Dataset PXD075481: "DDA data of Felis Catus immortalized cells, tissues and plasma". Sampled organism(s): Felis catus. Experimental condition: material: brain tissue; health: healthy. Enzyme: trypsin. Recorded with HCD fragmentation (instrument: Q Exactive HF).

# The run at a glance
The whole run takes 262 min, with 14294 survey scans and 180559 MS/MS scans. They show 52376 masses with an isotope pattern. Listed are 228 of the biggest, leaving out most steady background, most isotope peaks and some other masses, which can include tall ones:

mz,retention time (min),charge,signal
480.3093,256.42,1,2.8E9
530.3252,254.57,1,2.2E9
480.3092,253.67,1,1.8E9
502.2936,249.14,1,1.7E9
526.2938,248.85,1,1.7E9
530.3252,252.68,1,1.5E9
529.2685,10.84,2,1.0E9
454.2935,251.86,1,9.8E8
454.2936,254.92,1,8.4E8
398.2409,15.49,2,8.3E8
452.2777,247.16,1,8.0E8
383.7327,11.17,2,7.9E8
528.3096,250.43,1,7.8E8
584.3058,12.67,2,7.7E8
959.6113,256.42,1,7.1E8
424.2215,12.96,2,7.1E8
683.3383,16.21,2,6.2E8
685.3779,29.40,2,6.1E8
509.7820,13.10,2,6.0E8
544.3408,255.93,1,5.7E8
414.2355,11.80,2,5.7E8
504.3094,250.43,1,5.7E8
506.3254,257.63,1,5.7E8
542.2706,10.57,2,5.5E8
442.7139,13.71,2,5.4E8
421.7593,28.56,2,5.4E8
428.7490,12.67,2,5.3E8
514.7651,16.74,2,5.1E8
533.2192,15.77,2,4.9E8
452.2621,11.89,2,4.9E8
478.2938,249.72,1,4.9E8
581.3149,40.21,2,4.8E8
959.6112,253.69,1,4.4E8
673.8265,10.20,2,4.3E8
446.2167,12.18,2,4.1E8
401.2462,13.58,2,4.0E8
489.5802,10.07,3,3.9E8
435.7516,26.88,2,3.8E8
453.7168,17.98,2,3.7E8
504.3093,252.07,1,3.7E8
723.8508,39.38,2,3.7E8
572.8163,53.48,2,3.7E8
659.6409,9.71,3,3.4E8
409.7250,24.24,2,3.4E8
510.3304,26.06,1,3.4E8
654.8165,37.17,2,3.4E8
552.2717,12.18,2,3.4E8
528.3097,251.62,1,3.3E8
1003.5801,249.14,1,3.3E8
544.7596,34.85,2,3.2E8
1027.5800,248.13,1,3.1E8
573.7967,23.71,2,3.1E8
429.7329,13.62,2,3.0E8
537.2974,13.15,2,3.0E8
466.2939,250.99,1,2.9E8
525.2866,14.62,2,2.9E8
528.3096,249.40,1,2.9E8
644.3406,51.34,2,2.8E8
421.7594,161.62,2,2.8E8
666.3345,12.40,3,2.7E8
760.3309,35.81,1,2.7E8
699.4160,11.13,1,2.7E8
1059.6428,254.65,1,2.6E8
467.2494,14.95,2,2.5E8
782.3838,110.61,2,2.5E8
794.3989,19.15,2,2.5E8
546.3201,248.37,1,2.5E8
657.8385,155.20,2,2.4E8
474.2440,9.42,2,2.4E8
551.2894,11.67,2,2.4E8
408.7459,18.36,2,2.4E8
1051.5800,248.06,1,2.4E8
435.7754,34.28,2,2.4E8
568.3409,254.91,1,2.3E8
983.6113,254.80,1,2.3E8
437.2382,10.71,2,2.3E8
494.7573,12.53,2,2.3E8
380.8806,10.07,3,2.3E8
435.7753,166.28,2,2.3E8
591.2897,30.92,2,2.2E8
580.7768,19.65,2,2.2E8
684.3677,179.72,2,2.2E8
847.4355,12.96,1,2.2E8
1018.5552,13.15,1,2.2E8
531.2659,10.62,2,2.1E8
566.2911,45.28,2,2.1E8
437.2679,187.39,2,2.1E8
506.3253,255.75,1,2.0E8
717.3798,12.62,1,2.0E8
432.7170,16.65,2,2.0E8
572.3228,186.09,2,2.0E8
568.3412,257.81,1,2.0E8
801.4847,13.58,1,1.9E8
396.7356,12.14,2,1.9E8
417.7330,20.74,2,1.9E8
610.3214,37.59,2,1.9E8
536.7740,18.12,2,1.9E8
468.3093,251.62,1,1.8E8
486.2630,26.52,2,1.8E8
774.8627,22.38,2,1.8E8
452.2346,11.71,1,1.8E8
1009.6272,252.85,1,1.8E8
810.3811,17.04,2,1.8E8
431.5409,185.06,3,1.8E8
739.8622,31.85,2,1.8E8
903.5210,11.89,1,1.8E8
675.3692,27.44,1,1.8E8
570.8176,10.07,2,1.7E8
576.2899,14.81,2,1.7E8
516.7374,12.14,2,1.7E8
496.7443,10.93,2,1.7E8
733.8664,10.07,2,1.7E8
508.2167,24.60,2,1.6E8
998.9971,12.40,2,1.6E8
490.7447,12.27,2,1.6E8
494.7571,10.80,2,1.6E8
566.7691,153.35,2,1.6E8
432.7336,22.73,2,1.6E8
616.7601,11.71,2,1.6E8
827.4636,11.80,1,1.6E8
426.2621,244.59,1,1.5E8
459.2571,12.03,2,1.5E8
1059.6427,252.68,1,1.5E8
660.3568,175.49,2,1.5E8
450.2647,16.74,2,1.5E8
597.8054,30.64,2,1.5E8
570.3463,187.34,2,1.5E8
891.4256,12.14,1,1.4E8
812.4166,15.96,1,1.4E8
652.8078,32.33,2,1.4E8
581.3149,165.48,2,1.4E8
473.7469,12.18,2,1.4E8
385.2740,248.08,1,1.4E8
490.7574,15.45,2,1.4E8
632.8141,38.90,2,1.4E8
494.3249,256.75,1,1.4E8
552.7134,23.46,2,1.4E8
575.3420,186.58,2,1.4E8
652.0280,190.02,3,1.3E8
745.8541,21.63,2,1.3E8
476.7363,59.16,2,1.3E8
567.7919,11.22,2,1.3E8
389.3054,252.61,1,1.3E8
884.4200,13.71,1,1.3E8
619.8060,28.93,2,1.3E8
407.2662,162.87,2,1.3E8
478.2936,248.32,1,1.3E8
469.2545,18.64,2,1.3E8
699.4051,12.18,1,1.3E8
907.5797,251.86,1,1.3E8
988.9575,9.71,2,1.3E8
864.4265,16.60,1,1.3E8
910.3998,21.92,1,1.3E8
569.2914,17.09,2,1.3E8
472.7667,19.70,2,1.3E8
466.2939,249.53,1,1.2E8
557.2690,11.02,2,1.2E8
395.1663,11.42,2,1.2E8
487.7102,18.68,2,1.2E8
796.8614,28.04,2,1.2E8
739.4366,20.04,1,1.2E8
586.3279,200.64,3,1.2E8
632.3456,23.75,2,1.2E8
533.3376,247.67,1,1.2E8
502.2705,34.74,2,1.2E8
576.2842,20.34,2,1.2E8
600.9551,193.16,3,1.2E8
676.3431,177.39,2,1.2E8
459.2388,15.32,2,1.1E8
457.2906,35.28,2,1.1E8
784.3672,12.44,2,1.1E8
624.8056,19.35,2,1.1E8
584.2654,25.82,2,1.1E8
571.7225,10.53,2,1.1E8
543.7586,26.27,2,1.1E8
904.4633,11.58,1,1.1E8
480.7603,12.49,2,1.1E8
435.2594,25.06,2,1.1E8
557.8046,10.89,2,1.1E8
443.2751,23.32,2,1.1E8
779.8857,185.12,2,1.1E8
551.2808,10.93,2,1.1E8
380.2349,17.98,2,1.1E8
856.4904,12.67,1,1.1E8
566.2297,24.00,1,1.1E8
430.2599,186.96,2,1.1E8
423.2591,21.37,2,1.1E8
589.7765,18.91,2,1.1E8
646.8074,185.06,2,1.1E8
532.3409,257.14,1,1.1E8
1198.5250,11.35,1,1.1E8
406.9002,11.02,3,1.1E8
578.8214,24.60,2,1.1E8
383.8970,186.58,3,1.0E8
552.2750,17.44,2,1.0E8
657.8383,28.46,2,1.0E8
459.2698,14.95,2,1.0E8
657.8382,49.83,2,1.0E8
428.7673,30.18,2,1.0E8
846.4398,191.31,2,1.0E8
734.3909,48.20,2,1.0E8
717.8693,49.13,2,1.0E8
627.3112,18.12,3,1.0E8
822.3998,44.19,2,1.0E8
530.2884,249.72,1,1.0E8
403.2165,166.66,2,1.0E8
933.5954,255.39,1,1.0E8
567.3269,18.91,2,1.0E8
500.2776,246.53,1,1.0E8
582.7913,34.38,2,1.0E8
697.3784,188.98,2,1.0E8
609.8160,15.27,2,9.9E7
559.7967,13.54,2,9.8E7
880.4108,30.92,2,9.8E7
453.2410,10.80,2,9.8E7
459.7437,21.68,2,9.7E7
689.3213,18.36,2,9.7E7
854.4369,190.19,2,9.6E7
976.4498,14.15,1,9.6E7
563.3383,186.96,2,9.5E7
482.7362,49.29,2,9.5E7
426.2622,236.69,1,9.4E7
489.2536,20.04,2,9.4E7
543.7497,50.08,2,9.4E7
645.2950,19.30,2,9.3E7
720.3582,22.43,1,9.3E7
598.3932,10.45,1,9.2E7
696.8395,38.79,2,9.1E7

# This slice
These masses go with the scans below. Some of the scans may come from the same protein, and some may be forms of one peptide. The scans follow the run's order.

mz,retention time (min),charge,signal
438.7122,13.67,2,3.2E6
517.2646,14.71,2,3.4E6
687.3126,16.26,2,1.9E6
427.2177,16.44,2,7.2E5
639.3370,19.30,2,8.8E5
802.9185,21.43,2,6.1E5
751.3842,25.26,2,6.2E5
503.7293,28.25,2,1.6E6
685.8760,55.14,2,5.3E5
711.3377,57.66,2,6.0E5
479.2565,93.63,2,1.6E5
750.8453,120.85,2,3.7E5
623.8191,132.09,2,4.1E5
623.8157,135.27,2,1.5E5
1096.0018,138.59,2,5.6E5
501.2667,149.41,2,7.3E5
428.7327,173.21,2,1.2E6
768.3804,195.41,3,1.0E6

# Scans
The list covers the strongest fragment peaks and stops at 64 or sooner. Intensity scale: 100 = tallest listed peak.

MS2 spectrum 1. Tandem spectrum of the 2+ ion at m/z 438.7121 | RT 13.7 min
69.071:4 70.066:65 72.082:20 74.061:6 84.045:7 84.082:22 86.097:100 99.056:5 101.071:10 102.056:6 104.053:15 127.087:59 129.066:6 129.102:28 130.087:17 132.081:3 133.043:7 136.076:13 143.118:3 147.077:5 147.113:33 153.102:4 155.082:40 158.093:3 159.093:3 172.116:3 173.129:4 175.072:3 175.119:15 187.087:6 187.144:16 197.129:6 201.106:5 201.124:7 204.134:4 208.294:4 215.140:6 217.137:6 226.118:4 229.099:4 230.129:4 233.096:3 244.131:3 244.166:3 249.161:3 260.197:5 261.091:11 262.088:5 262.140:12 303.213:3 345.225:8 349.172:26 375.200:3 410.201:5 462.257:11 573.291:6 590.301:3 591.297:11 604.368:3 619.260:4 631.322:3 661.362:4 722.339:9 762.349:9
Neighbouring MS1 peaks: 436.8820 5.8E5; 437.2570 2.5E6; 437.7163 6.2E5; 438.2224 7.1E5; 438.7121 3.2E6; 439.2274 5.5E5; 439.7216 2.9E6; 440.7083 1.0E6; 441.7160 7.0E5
Fragment annotation: y1 at 147.11; y2 at 262.14; y3 at 349.17; y4 at 462.26; y5 at 591.30; y6 at 722.34; y7^2 at 410.20; b2 at 155.08; y1-H2O at 129.10; y1-NH3 at 130.09; y2-H2O at 244.13; y5-H2O at 573.29; a2 at 127.09; internal IS-CO at 173.13; internal PM-CO at 201.11; internal IS at 201.12; internal PM at 229.10; internal ME-CO at 233.10; internal ME at 261.09; immonium P at 70.07; immonium E-H2O at 84.05; immonium K-NH3 at 84.08; immonium L/I at 86.10; immonium E at 102.06; immonium M at 104.05
Interpretation: GPMEISDK
Certainty: 99%

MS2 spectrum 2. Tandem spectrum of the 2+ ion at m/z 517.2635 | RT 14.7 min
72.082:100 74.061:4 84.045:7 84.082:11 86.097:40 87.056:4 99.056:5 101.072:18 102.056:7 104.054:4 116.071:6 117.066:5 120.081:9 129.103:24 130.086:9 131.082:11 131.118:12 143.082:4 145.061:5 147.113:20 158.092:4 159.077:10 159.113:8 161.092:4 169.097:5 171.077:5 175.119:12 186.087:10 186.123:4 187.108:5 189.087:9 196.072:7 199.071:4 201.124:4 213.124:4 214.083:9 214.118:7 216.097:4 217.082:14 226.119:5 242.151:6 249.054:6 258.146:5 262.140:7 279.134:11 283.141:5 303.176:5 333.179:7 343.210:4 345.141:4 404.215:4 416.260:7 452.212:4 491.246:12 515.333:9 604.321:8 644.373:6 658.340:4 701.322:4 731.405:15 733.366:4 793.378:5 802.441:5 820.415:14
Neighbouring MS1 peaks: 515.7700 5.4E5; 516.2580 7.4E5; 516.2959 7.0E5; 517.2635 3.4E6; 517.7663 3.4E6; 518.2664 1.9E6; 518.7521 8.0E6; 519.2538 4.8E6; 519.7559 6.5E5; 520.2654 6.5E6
Fragment annotation: y1 at 147.11; y2 at 262.14; y3 at 333.18; y4 at 404.22; y5 at 491.25; y6 at 604.32; y7 at 733.37; y8 at 820.42; b3 at 214.12; y1-H2O at 129.10; y1-NH3 at 130.09; b4-H2O at 283.14; a2 at 87.06; a3 at 186.12; internal SA-CO at 131.08; internal AA at 143.08; internal SA at 159.08; internal VS-CO at 159.11; internal VS-H2O at 169.10; internal VS at 187.11; internal SE-CO at 189.09; internal SE-H2O at 199.07; internal IS at 201.12; internal SE at 217.08; internal SAAD at 345.14; immonium V at 72.08; immonium E-H2O at 84.05; immonium K-NH3 at 84.08; immonium L/I at 86.10; immonium E at 102.06
Interpretation: GGVSEISAADK
Certainty: 99%

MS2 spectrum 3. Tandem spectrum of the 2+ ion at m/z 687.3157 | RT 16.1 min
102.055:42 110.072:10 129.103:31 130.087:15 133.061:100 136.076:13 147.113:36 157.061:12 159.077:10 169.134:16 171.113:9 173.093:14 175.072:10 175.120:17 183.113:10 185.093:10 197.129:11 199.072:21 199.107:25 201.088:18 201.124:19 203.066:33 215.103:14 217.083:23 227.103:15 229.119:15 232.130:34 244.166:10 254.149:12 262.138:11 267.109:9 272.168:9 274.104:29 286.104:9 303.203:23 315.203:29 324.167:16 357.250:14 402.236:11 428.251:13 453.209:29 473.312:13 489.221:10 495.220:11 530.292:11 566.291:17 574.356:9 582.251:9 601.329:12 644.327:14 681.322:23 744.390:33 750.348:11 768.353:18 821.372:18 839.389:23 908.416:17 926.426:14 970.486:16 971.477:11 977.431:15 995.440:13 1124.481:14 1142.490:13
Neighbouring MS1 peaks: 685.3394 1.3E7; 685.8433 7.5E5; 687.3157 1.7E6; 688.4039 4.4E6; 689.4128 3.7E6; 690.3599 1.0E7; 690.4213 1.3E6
Fragment annotation: y1 at 133.06; y2 at 232.13; b3 at 324.17; b4 at 453.21; b5 at 566.29; b6 at 681.32; b7 at 768.35; b8 at 839.39; b9 at 926.43; b11 at 1142.49; y2-NH3 at 215.10; b7-H2O at 750.35; b8-H2O at 821.37; b9-H2O at 908.42; b10-H2O at 995.44; b11-H2O at 1124.48; internal DSA at 274.10; internal HELD at 495.22; immonium E at 102.06; immonium H at 110.07
Interpretation: VSHELDSASSEVN
Certainty: 99%

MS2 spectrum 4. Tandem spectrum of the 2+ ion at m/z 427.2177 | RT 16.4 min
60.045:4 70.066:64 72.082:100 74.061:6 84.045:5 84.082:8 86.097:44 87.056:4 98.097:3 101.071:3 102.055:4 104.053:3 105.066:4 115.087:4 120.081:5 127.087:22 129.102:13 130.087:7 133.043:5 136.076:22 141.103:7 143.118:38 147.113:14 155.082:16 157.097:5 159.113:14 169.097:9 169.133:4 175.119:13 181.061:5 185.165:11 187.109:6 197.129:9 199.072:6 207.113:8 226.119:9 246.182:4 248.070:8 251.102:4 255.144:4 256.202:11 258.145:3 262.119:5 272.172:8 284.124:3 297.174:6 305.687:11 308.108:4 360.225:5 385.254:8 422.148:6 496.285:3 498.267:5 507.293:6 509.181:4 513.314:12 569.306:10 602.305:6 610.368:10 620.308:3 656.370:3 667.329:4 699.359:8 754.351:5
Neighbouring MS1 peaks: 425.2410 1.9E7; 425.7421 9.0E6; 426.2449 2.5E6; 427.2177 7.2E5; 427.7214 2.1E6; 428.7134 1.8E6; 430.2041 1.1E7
Fragment annotation: y1 at 147.11; y2 at 246.18; y3 at 360.23; y4 at 507.29; y5 at 667.33; y6 at 754.35; b2 at 187.11; y1-H2O at 129.10; y1-NH3 at 130.09; b2-H2O at 169.10; a2 at 159.11; internal C[+57.0215]FN at 422.15; internal SC[+57.0215]FN at 509.18; immonium S at 60.05; immonium V at 72.08; immonium K-NH3 at 84.08; immonium N at 87.06; immonium F at 120.08; immonium C(cam) at 133.04
Interpretation: VSC[+57.0215]FNVK
Certainty: 99%

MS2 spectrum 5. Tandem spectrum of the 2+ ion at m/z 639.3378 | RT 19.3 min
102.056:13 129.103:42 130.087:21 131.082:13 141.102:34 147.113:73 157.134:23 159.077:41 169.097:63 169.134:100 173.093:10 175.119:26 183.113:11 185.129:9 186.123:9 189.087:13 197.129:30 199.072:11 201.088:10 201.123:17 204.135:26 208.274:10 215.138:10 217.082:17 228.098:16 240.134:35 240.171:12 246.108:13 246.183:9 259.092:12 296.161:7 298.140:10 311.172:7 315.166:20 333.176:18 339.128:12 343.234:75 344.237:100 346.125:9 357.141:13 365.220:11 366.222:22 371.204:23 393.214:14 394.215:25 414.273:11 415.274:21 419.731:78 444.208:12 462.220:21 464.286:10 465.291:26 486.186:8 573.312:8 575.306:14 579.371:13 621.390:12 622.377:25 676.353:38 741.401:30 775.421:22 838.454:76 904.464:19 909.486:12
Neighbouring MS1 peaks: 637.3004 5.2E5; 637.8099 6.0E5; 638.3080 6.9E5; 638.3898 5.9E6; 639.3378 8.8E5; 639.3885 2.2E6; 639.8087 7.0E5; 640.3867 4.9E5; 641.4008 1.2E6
Fragment annotation: y1 at 175.12; y7 at 573.31; y9 at 741.40; y9^2 at 371.20; y10 at 838.45; y10^2 at 419.73; y11 at 909.49; b2 at 201.09; b3 at 298.14; a2 at 173.09; immonium E at 102.06
Interpretation: AEPAAPPAGGGLGGR
Certainty: 99%

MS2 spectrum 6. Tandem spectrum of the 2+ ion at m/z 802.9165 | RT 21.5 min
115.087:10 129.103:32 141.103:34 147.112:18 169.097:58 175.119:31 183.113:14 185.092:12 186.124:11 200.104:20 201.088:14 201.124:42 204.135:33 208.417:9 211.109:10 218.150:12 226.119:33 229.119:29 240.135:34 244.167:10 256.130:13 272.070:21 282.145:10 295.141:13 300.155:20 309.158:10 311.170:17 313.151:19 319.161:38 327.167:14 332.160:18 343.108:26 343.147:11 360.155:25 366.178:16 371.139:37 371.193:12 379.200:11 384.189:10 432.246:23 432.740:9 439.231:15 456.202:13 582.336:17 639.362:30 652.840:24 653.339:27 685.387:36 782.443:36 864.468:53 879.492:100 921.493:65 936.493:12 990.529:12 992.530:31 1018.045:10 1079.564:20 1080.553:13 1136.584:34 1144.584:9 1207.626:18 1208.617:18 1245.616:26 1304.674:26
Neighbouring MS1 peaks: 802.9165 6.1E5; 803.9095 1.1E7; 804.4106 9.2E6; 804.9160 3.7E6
Fragment annotation: y1 at 147.11; y2 at 204.14; y7 at 685.39; y8 at 782.44; y9 at 879.49; b2 at 201.09; b5 at 456.20; y1-H2O at 129.10; y2-H2O at 186.12; y10-NH3 at 990.53
Interpretation: AESPAAAQPPPPSVTGK
Certainty: 90%
Further peaks fit a co-eluting peptide: EVAPAGSAGPGAGPGPGVR (2+), giving y1 at 175.12; b2 at 229.12; b3 at 300.16; y6 at 582.34; y10 at 864.47; y11 at 921.49; y12 at 992.53; y13 at 1079.56; y14 at 1136.58; y16 at 1304.67

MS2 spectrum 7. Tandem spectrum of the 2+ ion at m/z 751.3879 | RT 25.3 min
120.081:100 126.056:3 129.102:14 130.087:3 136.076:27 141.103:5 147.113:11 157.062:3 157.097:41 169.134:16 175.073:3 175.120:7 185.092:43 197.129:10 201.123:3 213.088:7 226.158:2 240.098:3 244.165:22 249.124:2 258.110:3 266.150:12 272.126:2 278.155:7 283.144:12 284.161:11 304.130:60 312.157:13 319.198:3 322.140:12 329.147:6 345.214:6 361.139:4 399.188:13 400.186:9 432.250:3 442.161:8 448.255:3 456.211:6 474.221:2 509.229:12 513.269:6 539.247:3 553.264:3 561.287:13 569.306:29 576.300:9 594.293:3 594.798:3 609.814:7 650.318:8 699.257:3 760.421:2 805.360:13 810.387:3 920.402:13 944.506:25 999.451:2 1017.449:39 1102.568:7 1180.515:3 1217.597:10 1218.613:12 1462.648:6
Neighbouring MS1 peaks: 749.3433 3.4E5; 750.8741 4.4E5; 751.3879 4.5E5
Fragment annotation: y1 at 175.12; y5 at 569.31; y11^2 at 561.29; y12 at 1218.61; y12^2 at 609.81; b2 at 185.09; b3 at 284.16; b3-H2O at 266.15; a2 at 157.10; internal PAATD at 456.21; internal PPAATD at 553.26
Interpretation: SPVPPPAATDPPEAR
Certainty: 90%
Further peaks fit a co-eluting peptide: SSFYPDGGDQETAK (2+), giving y1 at 147.11; b2 at 175.07; y3 at 319.20; b3 at 322.14; y5 at 576.30; y9 at 920.40; y10 at 1017.45; y11 at 1180.52

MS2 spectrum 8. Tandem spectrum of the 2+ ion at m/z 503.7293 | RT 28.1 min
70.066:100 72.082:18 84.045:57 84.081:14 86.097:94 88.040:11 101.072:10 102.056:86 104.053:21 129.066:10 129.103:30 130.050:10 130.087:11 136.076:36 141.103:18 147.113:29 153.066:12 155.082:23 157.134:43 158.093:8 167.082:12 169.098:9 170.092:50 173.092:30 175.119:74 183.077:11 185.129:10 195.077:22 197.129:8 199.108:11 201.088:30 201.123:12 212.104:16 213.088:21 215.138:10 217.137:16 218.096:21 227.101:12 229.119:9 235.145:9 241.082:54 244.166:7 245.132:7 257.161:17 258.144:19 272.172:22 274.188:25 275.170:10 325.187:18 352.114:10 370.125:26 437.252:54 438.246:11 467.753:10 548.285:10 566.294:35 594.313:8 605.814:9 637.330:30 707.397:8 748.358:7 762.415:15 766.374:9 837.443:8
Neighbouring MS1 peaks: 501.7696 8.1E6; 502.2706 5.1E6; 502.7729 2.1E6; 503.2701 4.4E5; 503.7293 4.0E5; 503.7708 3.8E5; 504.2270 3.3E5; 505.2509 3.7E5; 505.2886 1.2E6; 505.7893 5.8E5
Fragment annotation: y1 at 175.12; y2 at 274.19; y3 at 437.25; y4 at 566.29; y5 at 637.33; y6 at 766.37; b2 at 241.08; b3 at 370.13; y1-NH3 at 158.09; y2-NH3 at 257.16; y4-H2O at 548.29; y6-H2O at 748.36; b3-H2O at 352.11; a1 at 84.05; a2 at 213.09; immonium V at 72.08; immonium Q at 101.07; immonium E at 102.06; immonium Y at 136.08
Interpretation: [-17.0265]-QEEAEYVR
Certainty: 99%

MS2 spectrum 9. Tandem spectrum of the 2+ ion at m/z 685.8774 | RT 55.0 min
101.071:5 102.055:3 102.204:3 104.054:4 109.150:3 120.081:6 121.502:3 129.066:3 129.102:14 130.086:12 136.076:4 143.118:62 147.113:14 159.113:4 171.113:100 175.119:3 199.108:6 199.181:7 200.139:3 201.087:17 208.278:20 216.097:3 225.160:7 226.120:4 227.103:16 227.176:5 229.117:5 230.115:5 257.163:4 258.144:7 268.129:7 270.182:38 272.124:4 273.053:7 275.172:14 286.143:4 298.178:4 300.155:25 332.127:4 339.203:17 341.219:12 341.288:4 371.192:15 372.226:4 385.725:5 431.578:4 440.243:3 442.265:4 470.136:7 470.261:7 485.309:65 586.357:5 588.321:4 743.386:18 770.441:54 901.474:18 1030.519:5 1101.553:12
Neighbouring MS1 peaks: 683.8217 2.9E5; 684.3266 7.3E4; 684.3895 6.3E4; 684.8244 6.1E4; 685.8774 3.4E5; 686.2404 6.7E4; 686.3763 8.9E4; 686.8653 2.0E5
Fragment annotation: y1 at 147.11; y2 at 275.17; y4 at 485.31; y5 at 586.36; y7 at 770.44; y7^2 at 385.73; y8 at 901.47; y9 at 1030.52; y10 at 1101.55; b2 at 171.11; b3 at 270.18; b4 at 341.22; b5 at 470.26; y1-H2O at 129.10; y1-NH3 at 130.09; y2-H2O at 257.16; y2-NH3 at 258.14; a2 at 143.12; a5 at 442.27; internal TP at 199.11; internal AE at 201.09; internal VAE at 300.16; internal AEM at 332.13; internal PLQ at 339.20; immonium Q at 101.07; immonium E at 102.06; immonium M at 104.05
Interpretation: AVVAEMPSTPLQK
Certainty: 99%

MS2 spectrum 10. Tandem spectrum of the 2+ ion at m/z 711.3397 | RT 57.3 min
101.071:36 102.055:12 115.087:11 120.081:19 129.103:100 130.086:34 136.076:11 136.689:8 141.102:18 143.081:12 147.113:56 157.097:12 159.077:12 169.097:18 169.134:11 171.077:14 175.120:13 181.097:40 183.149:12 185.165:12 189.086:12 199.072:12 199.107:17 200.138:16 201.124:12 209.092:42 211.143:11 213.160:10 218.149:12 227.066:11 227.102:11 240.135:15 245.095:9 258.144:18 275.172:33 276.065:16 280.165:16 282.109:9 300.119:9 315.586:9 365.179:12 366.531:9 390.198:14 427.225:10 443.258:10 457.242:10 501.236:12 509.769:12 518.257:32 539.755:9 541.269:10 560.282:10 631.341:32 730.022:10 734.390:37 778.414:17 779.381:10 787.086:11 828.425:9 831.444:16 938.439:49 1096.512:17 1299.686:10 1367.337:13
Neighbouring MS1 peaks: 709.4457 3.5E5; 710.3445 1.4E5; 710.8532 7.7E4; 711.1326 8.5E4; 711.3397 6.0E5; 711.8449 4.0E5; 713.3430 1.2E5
Fragment annotation: y1 at 147.11; y2 at 218.15; y3 at 275.17; y4 at 390.20; y5 at 518.26; y6 at 631.34; y7 at 778.41; y8 at 938.44; y10 at 1096.51; b2 at 227.10; y1-H2O at 129.10; y1-NH3 at 130.09; y2-H2O at 200.14; y2-NH3 at 201.12; y3-NH3 at 258.14; y5-NH3 at 501.24; y10-H2O^2 at 539.76; b2-H2O at 209.09; b4-H2O at 365.18; a1 at 102.06; a2 at 199.11; internal VG at 157.10; internal GT at 159.08; immonium Q at 101.07; immonium F at 120.08
Interpretation: EPVGTC[+57.0215]FLQDGAK
Certainty: 99%

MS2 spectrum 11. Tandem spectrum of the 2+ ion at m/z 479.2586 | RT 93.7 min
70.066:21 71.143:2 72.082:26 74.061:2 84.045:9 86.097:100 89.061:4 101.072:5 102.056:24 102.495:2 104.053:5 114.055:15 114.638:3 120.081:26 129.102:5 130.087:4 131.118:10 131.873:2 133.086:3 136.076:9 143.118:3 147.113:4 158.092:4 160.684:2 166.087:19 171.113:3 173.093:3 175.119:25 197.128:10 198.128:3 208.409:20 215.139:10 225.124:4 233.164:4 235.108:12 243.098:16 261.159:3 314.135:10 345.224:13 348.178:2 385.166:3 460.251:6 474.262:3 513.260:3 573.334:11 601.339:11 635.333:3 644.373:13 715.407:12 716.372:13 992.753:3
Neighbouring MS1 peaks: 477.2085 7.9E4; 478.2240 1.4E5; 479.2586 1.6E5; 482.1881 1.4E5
Fragment annotation: y1 at 175.12; y3 at 345.22; y4 at 460.25; y5 at 573.33; y6 at 644.37; y7 at 715.41; b1 at 114.06; b2 at 243.10; b3 at 314.14; b4 at 385.17; y1-NH3 at 158.09; internal AV-CO at 143.12; internal AV at 171.11; immonium V at 72.08; immonium E-H2O at 84.05; immonium L/I at 86.10; immonium E at 102.06
Interpretation: [+42.0106]-AEAALDAVR
Certainty: 99%

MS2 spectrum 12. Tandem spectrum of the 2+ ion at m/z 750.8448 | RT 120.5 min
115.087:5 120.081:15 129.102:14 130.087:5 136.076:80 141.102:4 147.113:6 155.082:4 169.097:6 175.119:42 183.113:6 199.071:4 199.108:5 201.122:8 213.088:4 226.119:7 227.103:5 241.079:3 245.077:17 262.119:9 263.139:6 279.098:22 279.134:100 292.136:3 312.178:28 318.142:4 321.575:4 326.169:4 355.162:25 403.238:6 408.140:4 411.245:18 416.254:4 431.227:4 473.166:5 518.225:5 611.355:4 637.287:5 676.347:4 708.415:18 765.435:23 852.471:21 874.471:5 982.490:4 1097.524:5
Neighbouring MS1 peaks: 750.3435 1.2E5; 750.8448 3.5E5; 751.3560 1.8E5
Fragment annotation: none made
Interpretation: unassigned

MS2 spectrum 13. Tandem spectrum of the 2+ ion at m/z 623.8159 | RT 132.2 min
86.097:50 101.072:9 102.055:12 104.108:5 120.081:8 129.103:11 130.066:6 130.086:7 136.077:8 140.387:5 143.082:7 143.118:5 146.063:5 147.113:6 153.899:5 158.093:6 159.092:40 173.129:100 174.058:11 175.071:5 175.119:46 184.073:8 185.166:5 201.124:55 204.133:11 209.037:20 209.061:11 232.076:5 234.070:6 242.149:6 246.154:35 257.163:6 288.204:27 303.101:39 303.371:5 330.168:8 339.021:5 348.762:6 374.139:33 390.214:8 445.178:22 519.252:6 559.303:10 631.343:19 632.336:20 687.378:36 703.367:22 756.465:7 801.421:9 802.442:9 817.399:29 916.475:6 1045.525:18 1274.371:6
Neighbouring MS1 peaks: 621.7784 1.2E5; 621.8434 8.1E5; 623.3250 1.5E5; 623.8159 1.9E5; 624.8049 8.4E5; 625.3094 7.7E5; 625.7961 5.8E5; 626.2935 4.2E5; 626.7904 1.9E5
Fragment annotation: y1 at 175.12; y2 at 246.15; y5 at 519.25; y6 at 632.34; y7 at 703.37; y8 at 802.44; b1 at 174.06; b2 at 303.10; b3 at 374.14; b4 at 445.18; y1-NH3 at 158.09; a1 at 146.06; internal AAV at 242.15; immonium L/I at 86.10; immonium E at 102.06
Interpretation: [+42.0106]-MEAAVALTGDAR
Certainty: 99%

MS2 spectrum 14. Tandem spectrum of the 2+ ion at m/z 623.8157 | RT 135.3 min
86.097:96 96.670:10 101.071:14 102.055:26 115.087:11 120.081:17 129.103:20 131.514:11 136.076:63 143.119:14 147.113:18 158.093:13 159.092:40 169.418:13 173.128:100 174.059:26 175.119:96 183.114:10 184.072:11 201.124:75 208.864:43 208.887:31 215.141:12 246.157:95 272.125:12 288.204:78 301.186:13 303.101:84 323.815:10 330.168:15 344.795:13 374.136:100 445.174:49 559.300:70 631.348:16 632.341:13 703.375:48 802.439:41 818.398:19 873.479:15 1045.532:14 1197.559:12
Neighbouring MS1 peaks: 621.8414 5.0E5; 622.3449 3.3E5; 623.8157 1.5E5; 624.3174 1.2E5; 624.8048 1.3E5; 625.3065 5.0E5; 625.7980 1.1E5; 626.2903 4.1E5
The same precursor as scan 13, but 3 min later. Shared peaks include scan 13's b2, b3, b4, y1, y2, y6, y7 and y8.
Fragment annotation: y1 at 175.12; y2 at 246.16; y6 at 632.34; y7 at 703.38; y8 at 802.44; y9 at 873.48; b1 at 174.06; b2 at 303.10; b3 at 374.14; b4 at 445.17; y1-NH3 at 158.09; internal LT at 215.14; internal EAA at 272.13; immonium L/I at 86.10; immonium E at 102.06
Interpretation: [+42.0106]-MEAAVALTGDAR
Certainty: 99%

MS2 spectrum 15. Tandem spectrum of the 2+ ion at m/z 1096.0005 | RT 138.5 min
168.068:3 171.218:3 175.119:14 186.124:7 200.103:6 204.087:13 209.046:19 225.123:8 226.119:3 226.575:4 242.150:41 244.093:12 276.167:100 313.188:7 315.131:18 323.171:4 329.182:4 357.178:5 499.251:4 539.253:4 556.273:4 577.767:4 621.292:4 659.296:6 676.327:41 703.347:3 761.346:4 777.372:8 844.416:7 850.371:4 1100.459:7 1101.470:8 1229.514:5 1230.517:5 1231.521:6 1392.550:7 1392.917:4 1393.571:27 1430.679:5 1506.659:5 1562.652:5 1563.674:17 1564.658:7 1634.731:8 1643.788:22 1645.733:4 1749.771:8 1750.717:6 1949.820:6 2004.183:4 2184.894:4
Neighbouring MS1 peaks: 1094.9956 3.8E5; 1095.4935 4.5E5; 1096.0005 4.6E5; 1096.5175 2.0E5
Fragment annotation: none made
Interpretation: none found
Part of the spectrum fits: LQAQDAGIYEC[+57.0215]YTPSTDTR (2+), giving y1 at 175.12; b2 at 242.15; y2 at 276.17; b3 at 313.19; b5 at 556.27; y6 at 676.33; y7 at 777.37; y10 at 1229.51

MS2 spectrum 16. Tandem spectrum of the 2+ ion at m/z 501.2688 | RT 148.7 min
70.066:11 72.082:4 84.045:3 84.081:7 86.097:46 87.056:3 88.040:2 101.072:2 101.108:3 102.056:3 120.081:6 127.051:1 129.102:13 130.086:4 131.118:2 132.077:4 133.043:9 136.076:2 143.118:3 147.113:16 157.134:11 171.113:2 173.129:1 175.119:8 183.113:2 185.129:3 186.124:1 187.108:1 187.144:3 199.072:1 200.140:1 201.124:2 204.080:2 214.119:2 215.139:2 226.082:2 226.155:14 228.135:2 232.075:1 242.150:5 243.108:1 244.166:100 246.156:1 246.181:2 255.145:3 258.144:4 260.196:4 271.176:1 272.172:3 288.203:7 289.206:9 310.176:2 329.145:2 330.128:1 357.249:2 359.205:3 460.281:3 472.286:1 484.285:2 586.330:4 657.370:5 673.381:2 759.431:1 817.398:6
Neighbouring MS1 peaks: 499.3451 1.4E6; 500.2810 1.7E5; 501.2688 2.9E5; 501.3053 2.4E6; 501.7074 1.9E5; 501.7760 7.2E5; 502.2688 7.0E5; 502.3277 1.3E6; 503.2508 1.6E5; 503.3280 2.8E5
Fragment annotation: y1 at 175.12; y2 at 272.17; y3 at 359.21; y4 at 472.29; y5 at 586.33; y6 at 657.37; y7 at 817.40; b2 at 185.13; y2-NH3 at 255.15; y4-NH3^2 at 228.14; a2 at 157.13; immonium P at 70.07; immonium L/I at 86.10; immonium N at 87.06; immonium C(cam) at 133.04
Interpretation: ALC[+57.0215]ANLSPR
Certainty: 99%

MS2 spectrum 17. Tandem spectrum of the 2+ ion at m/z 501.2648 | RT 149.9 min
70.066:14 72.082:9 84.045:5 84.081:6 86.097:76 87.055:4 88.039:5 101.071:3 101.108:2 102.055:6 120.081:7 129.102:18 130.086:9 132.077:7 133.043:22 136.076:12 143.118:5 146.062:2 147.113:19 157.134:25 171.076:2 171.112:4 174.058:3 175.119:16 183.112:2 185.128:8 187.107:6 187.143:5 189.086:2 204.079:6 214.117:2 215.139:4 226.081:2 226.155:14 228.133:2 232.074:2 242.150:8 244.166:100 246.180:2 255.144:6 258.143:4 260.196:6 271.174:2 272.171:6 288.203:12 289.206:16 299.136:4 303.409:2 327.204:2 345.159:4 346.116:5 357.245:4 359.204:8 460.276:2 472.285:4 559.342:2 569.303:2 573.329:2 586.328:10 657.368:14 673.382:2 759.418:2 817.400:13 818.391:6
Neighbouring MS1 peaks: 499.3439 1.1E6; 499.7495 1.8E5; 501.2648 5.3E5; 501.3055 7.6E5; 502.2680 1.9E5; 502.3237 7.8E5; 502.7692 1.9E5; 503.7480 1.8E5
The same precursor as scan 16. Shared peaks include that scan's b2, y1, y2, y3, y4, y5, y6 and y7.
Fragment annotation: y1 at 175.12; y2 at 272.17; y3 at 359.20; y4 at 472.29; y5 at 586.33; y6 at 657.37; y7 at 817.40; b2 at 185.13; b3 at 345.16; y2-NH3 at 255.14; y4-NH3^2 at 228.13; y5-NH3 at 569.30; a2 at 157.13; internal C[+57.0215]AN at 346.12; immonium P at 70.07; immonium L/I at 86.10; immonium N at 87.06; immonium C(cam) at 133.04
Interpretation: ALC[+57.0215]ANLSPR
Certainty: 99%

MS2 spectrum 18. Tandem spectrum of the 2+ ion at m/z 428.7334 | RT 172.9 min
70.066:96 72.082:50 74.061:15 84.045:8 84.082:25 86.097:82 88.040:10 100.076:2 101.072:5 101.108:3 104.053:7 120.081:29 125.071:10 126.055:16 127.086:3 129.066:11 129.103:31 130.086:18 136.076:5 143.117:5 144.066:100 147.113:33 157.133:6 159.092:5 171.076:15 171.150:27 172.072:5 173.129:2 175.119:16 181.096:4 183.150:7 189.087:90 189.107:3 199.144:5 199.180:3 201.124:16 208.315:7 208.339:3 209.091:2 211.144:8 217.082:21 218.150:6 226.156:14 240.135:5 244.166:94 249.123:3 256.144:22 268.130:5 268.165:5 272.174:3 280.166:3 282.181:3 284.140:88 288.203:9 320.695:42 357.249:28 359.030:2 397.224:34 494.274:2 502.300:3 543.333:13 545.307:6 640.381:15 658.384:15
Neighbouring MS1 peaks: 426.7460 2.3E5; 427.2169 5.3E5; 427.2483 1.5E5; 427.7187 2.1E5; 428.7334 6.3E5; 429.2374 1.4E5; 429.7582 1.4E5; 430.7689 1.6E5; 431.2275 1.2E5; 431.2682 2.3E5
Fragment annotation: y1 at 147.11; y2 at 244.17; y3 at 357.25; y4 at 543.33; y5 at 640.38; y5^2 at 320.70; b2 at 217.08; y1-H2O at 129.10; y1-NH3 at 130.09; y2-H2O at 226.16; a1 at 88.04; a2 at 189.09; internal LP-CO at 183.15; internal LP at 211.14; internal PW-CO at 256.14; internal PW at 284.14; internal PWL at 397.22; internal PWLP at 494.27; immonium P at 70.07; immonium T at 74.06; immonium K-NH3 at 84.08; immonium L/I at 86.10; immonium K at 101.11; immonium W at 159.09
Interpretation: DTPWLPK
Certainty: 98%

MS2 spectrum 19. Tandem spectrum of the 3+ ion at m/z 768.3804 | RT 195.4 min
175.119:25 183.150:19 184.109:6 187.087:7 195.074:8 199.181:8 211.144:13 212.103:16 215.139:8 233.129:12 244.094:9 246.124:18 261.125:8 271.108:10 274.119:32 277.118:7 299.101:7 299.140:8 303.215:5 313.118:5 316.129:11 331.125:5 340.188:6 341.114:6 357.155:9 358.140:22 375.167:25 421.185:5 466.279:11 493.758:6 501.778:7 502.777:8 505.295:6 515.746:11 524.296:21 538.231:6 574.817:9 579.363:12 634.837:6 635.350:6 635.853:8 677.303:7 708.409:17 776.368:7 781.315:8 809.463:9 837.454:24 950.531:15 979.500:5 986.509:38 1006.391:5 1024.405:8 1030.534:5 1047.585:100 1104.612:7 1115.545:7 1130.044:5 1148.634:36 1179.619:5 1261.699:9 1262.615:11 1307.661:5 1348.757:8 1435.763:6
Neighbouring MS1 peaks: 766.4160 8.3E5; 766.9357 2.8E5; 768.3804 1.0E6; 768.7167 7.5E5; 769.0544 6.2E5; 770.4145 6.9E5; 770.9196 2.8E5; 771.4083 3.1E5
Fragment annotation: none made
Interpretation: no confident match

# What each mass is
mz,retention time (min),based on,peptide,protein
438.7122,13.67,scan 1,GPMEISDK,CR032 protein (A0ABI7XB18)
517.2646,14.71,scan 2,GGVSEISAADK,XPNPEP1
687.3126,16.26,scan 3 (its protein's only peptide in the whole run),VSHELDSASSEVN,SPP1 (rests on one peptide)
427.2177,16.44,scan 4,VSC[+57.0215]FNVK,ITGAV
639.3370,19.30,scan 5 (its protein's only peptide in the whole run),AEPAAPPAGGGLGGR,DPY19L1 (rests on one peptide)
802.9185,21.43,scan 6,AESPAAAQPPPPSVTGK,SPEG
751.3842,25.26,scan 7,SPVPPPAATDPPEAR,SPEG
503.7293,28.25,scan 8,[-17.0265]-QEEAEYVR,CRK
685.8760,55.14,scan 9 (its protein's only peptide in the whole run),AVVAEMPSTPLQK,EEPD1 (rests on one peptide)
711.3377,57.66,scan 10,EPVGTC[+57.0215]FLQDGAK,ITGAV
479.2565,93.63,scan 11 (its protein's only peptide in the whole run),[+42.0106]-AEAALDAVR,JMJD7 (rests on one peptide)
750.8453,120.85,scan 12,unlabelled,-
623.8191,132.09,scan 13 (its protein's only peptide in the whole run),[+42.0106]-MEAAVALTGDAR,SCLY (rests on one peptide)
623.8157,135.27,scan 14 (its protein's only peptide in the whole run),[+42.0106]-MEAAVALTGDAR,SCLY (rests on one peptide)
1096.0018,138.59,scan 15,unlabelled,-
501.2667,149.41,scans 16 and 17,ALC[+57.0215]ANLSPR,XPNPEP1
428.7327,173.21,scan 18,DTPWLPK,PADI2
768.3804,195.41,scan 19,unlabelled,-

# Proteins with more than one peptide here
- Scans 2, 16 and 17: 2 peptides of X-prolyl aminopeptidase 1 (XPNPEP1, A0ABI7W044). These scans cover residues 325-333 and 403-413 of its 671 residues.
- Scans 4 and 10: 2 peptides of Integrin subunit alpha V (ITGAV, A0ABI7YCS4). These scans cover residues 152-164 and 499-505 of its 1061 residues.
- Scans 6 and 7: 2 peptides of Striated muscle enriched protein kinase (SPEG, A0ABI7ZDH5). These scans cover residues 545-561 and 607-621 of its 3270 residues.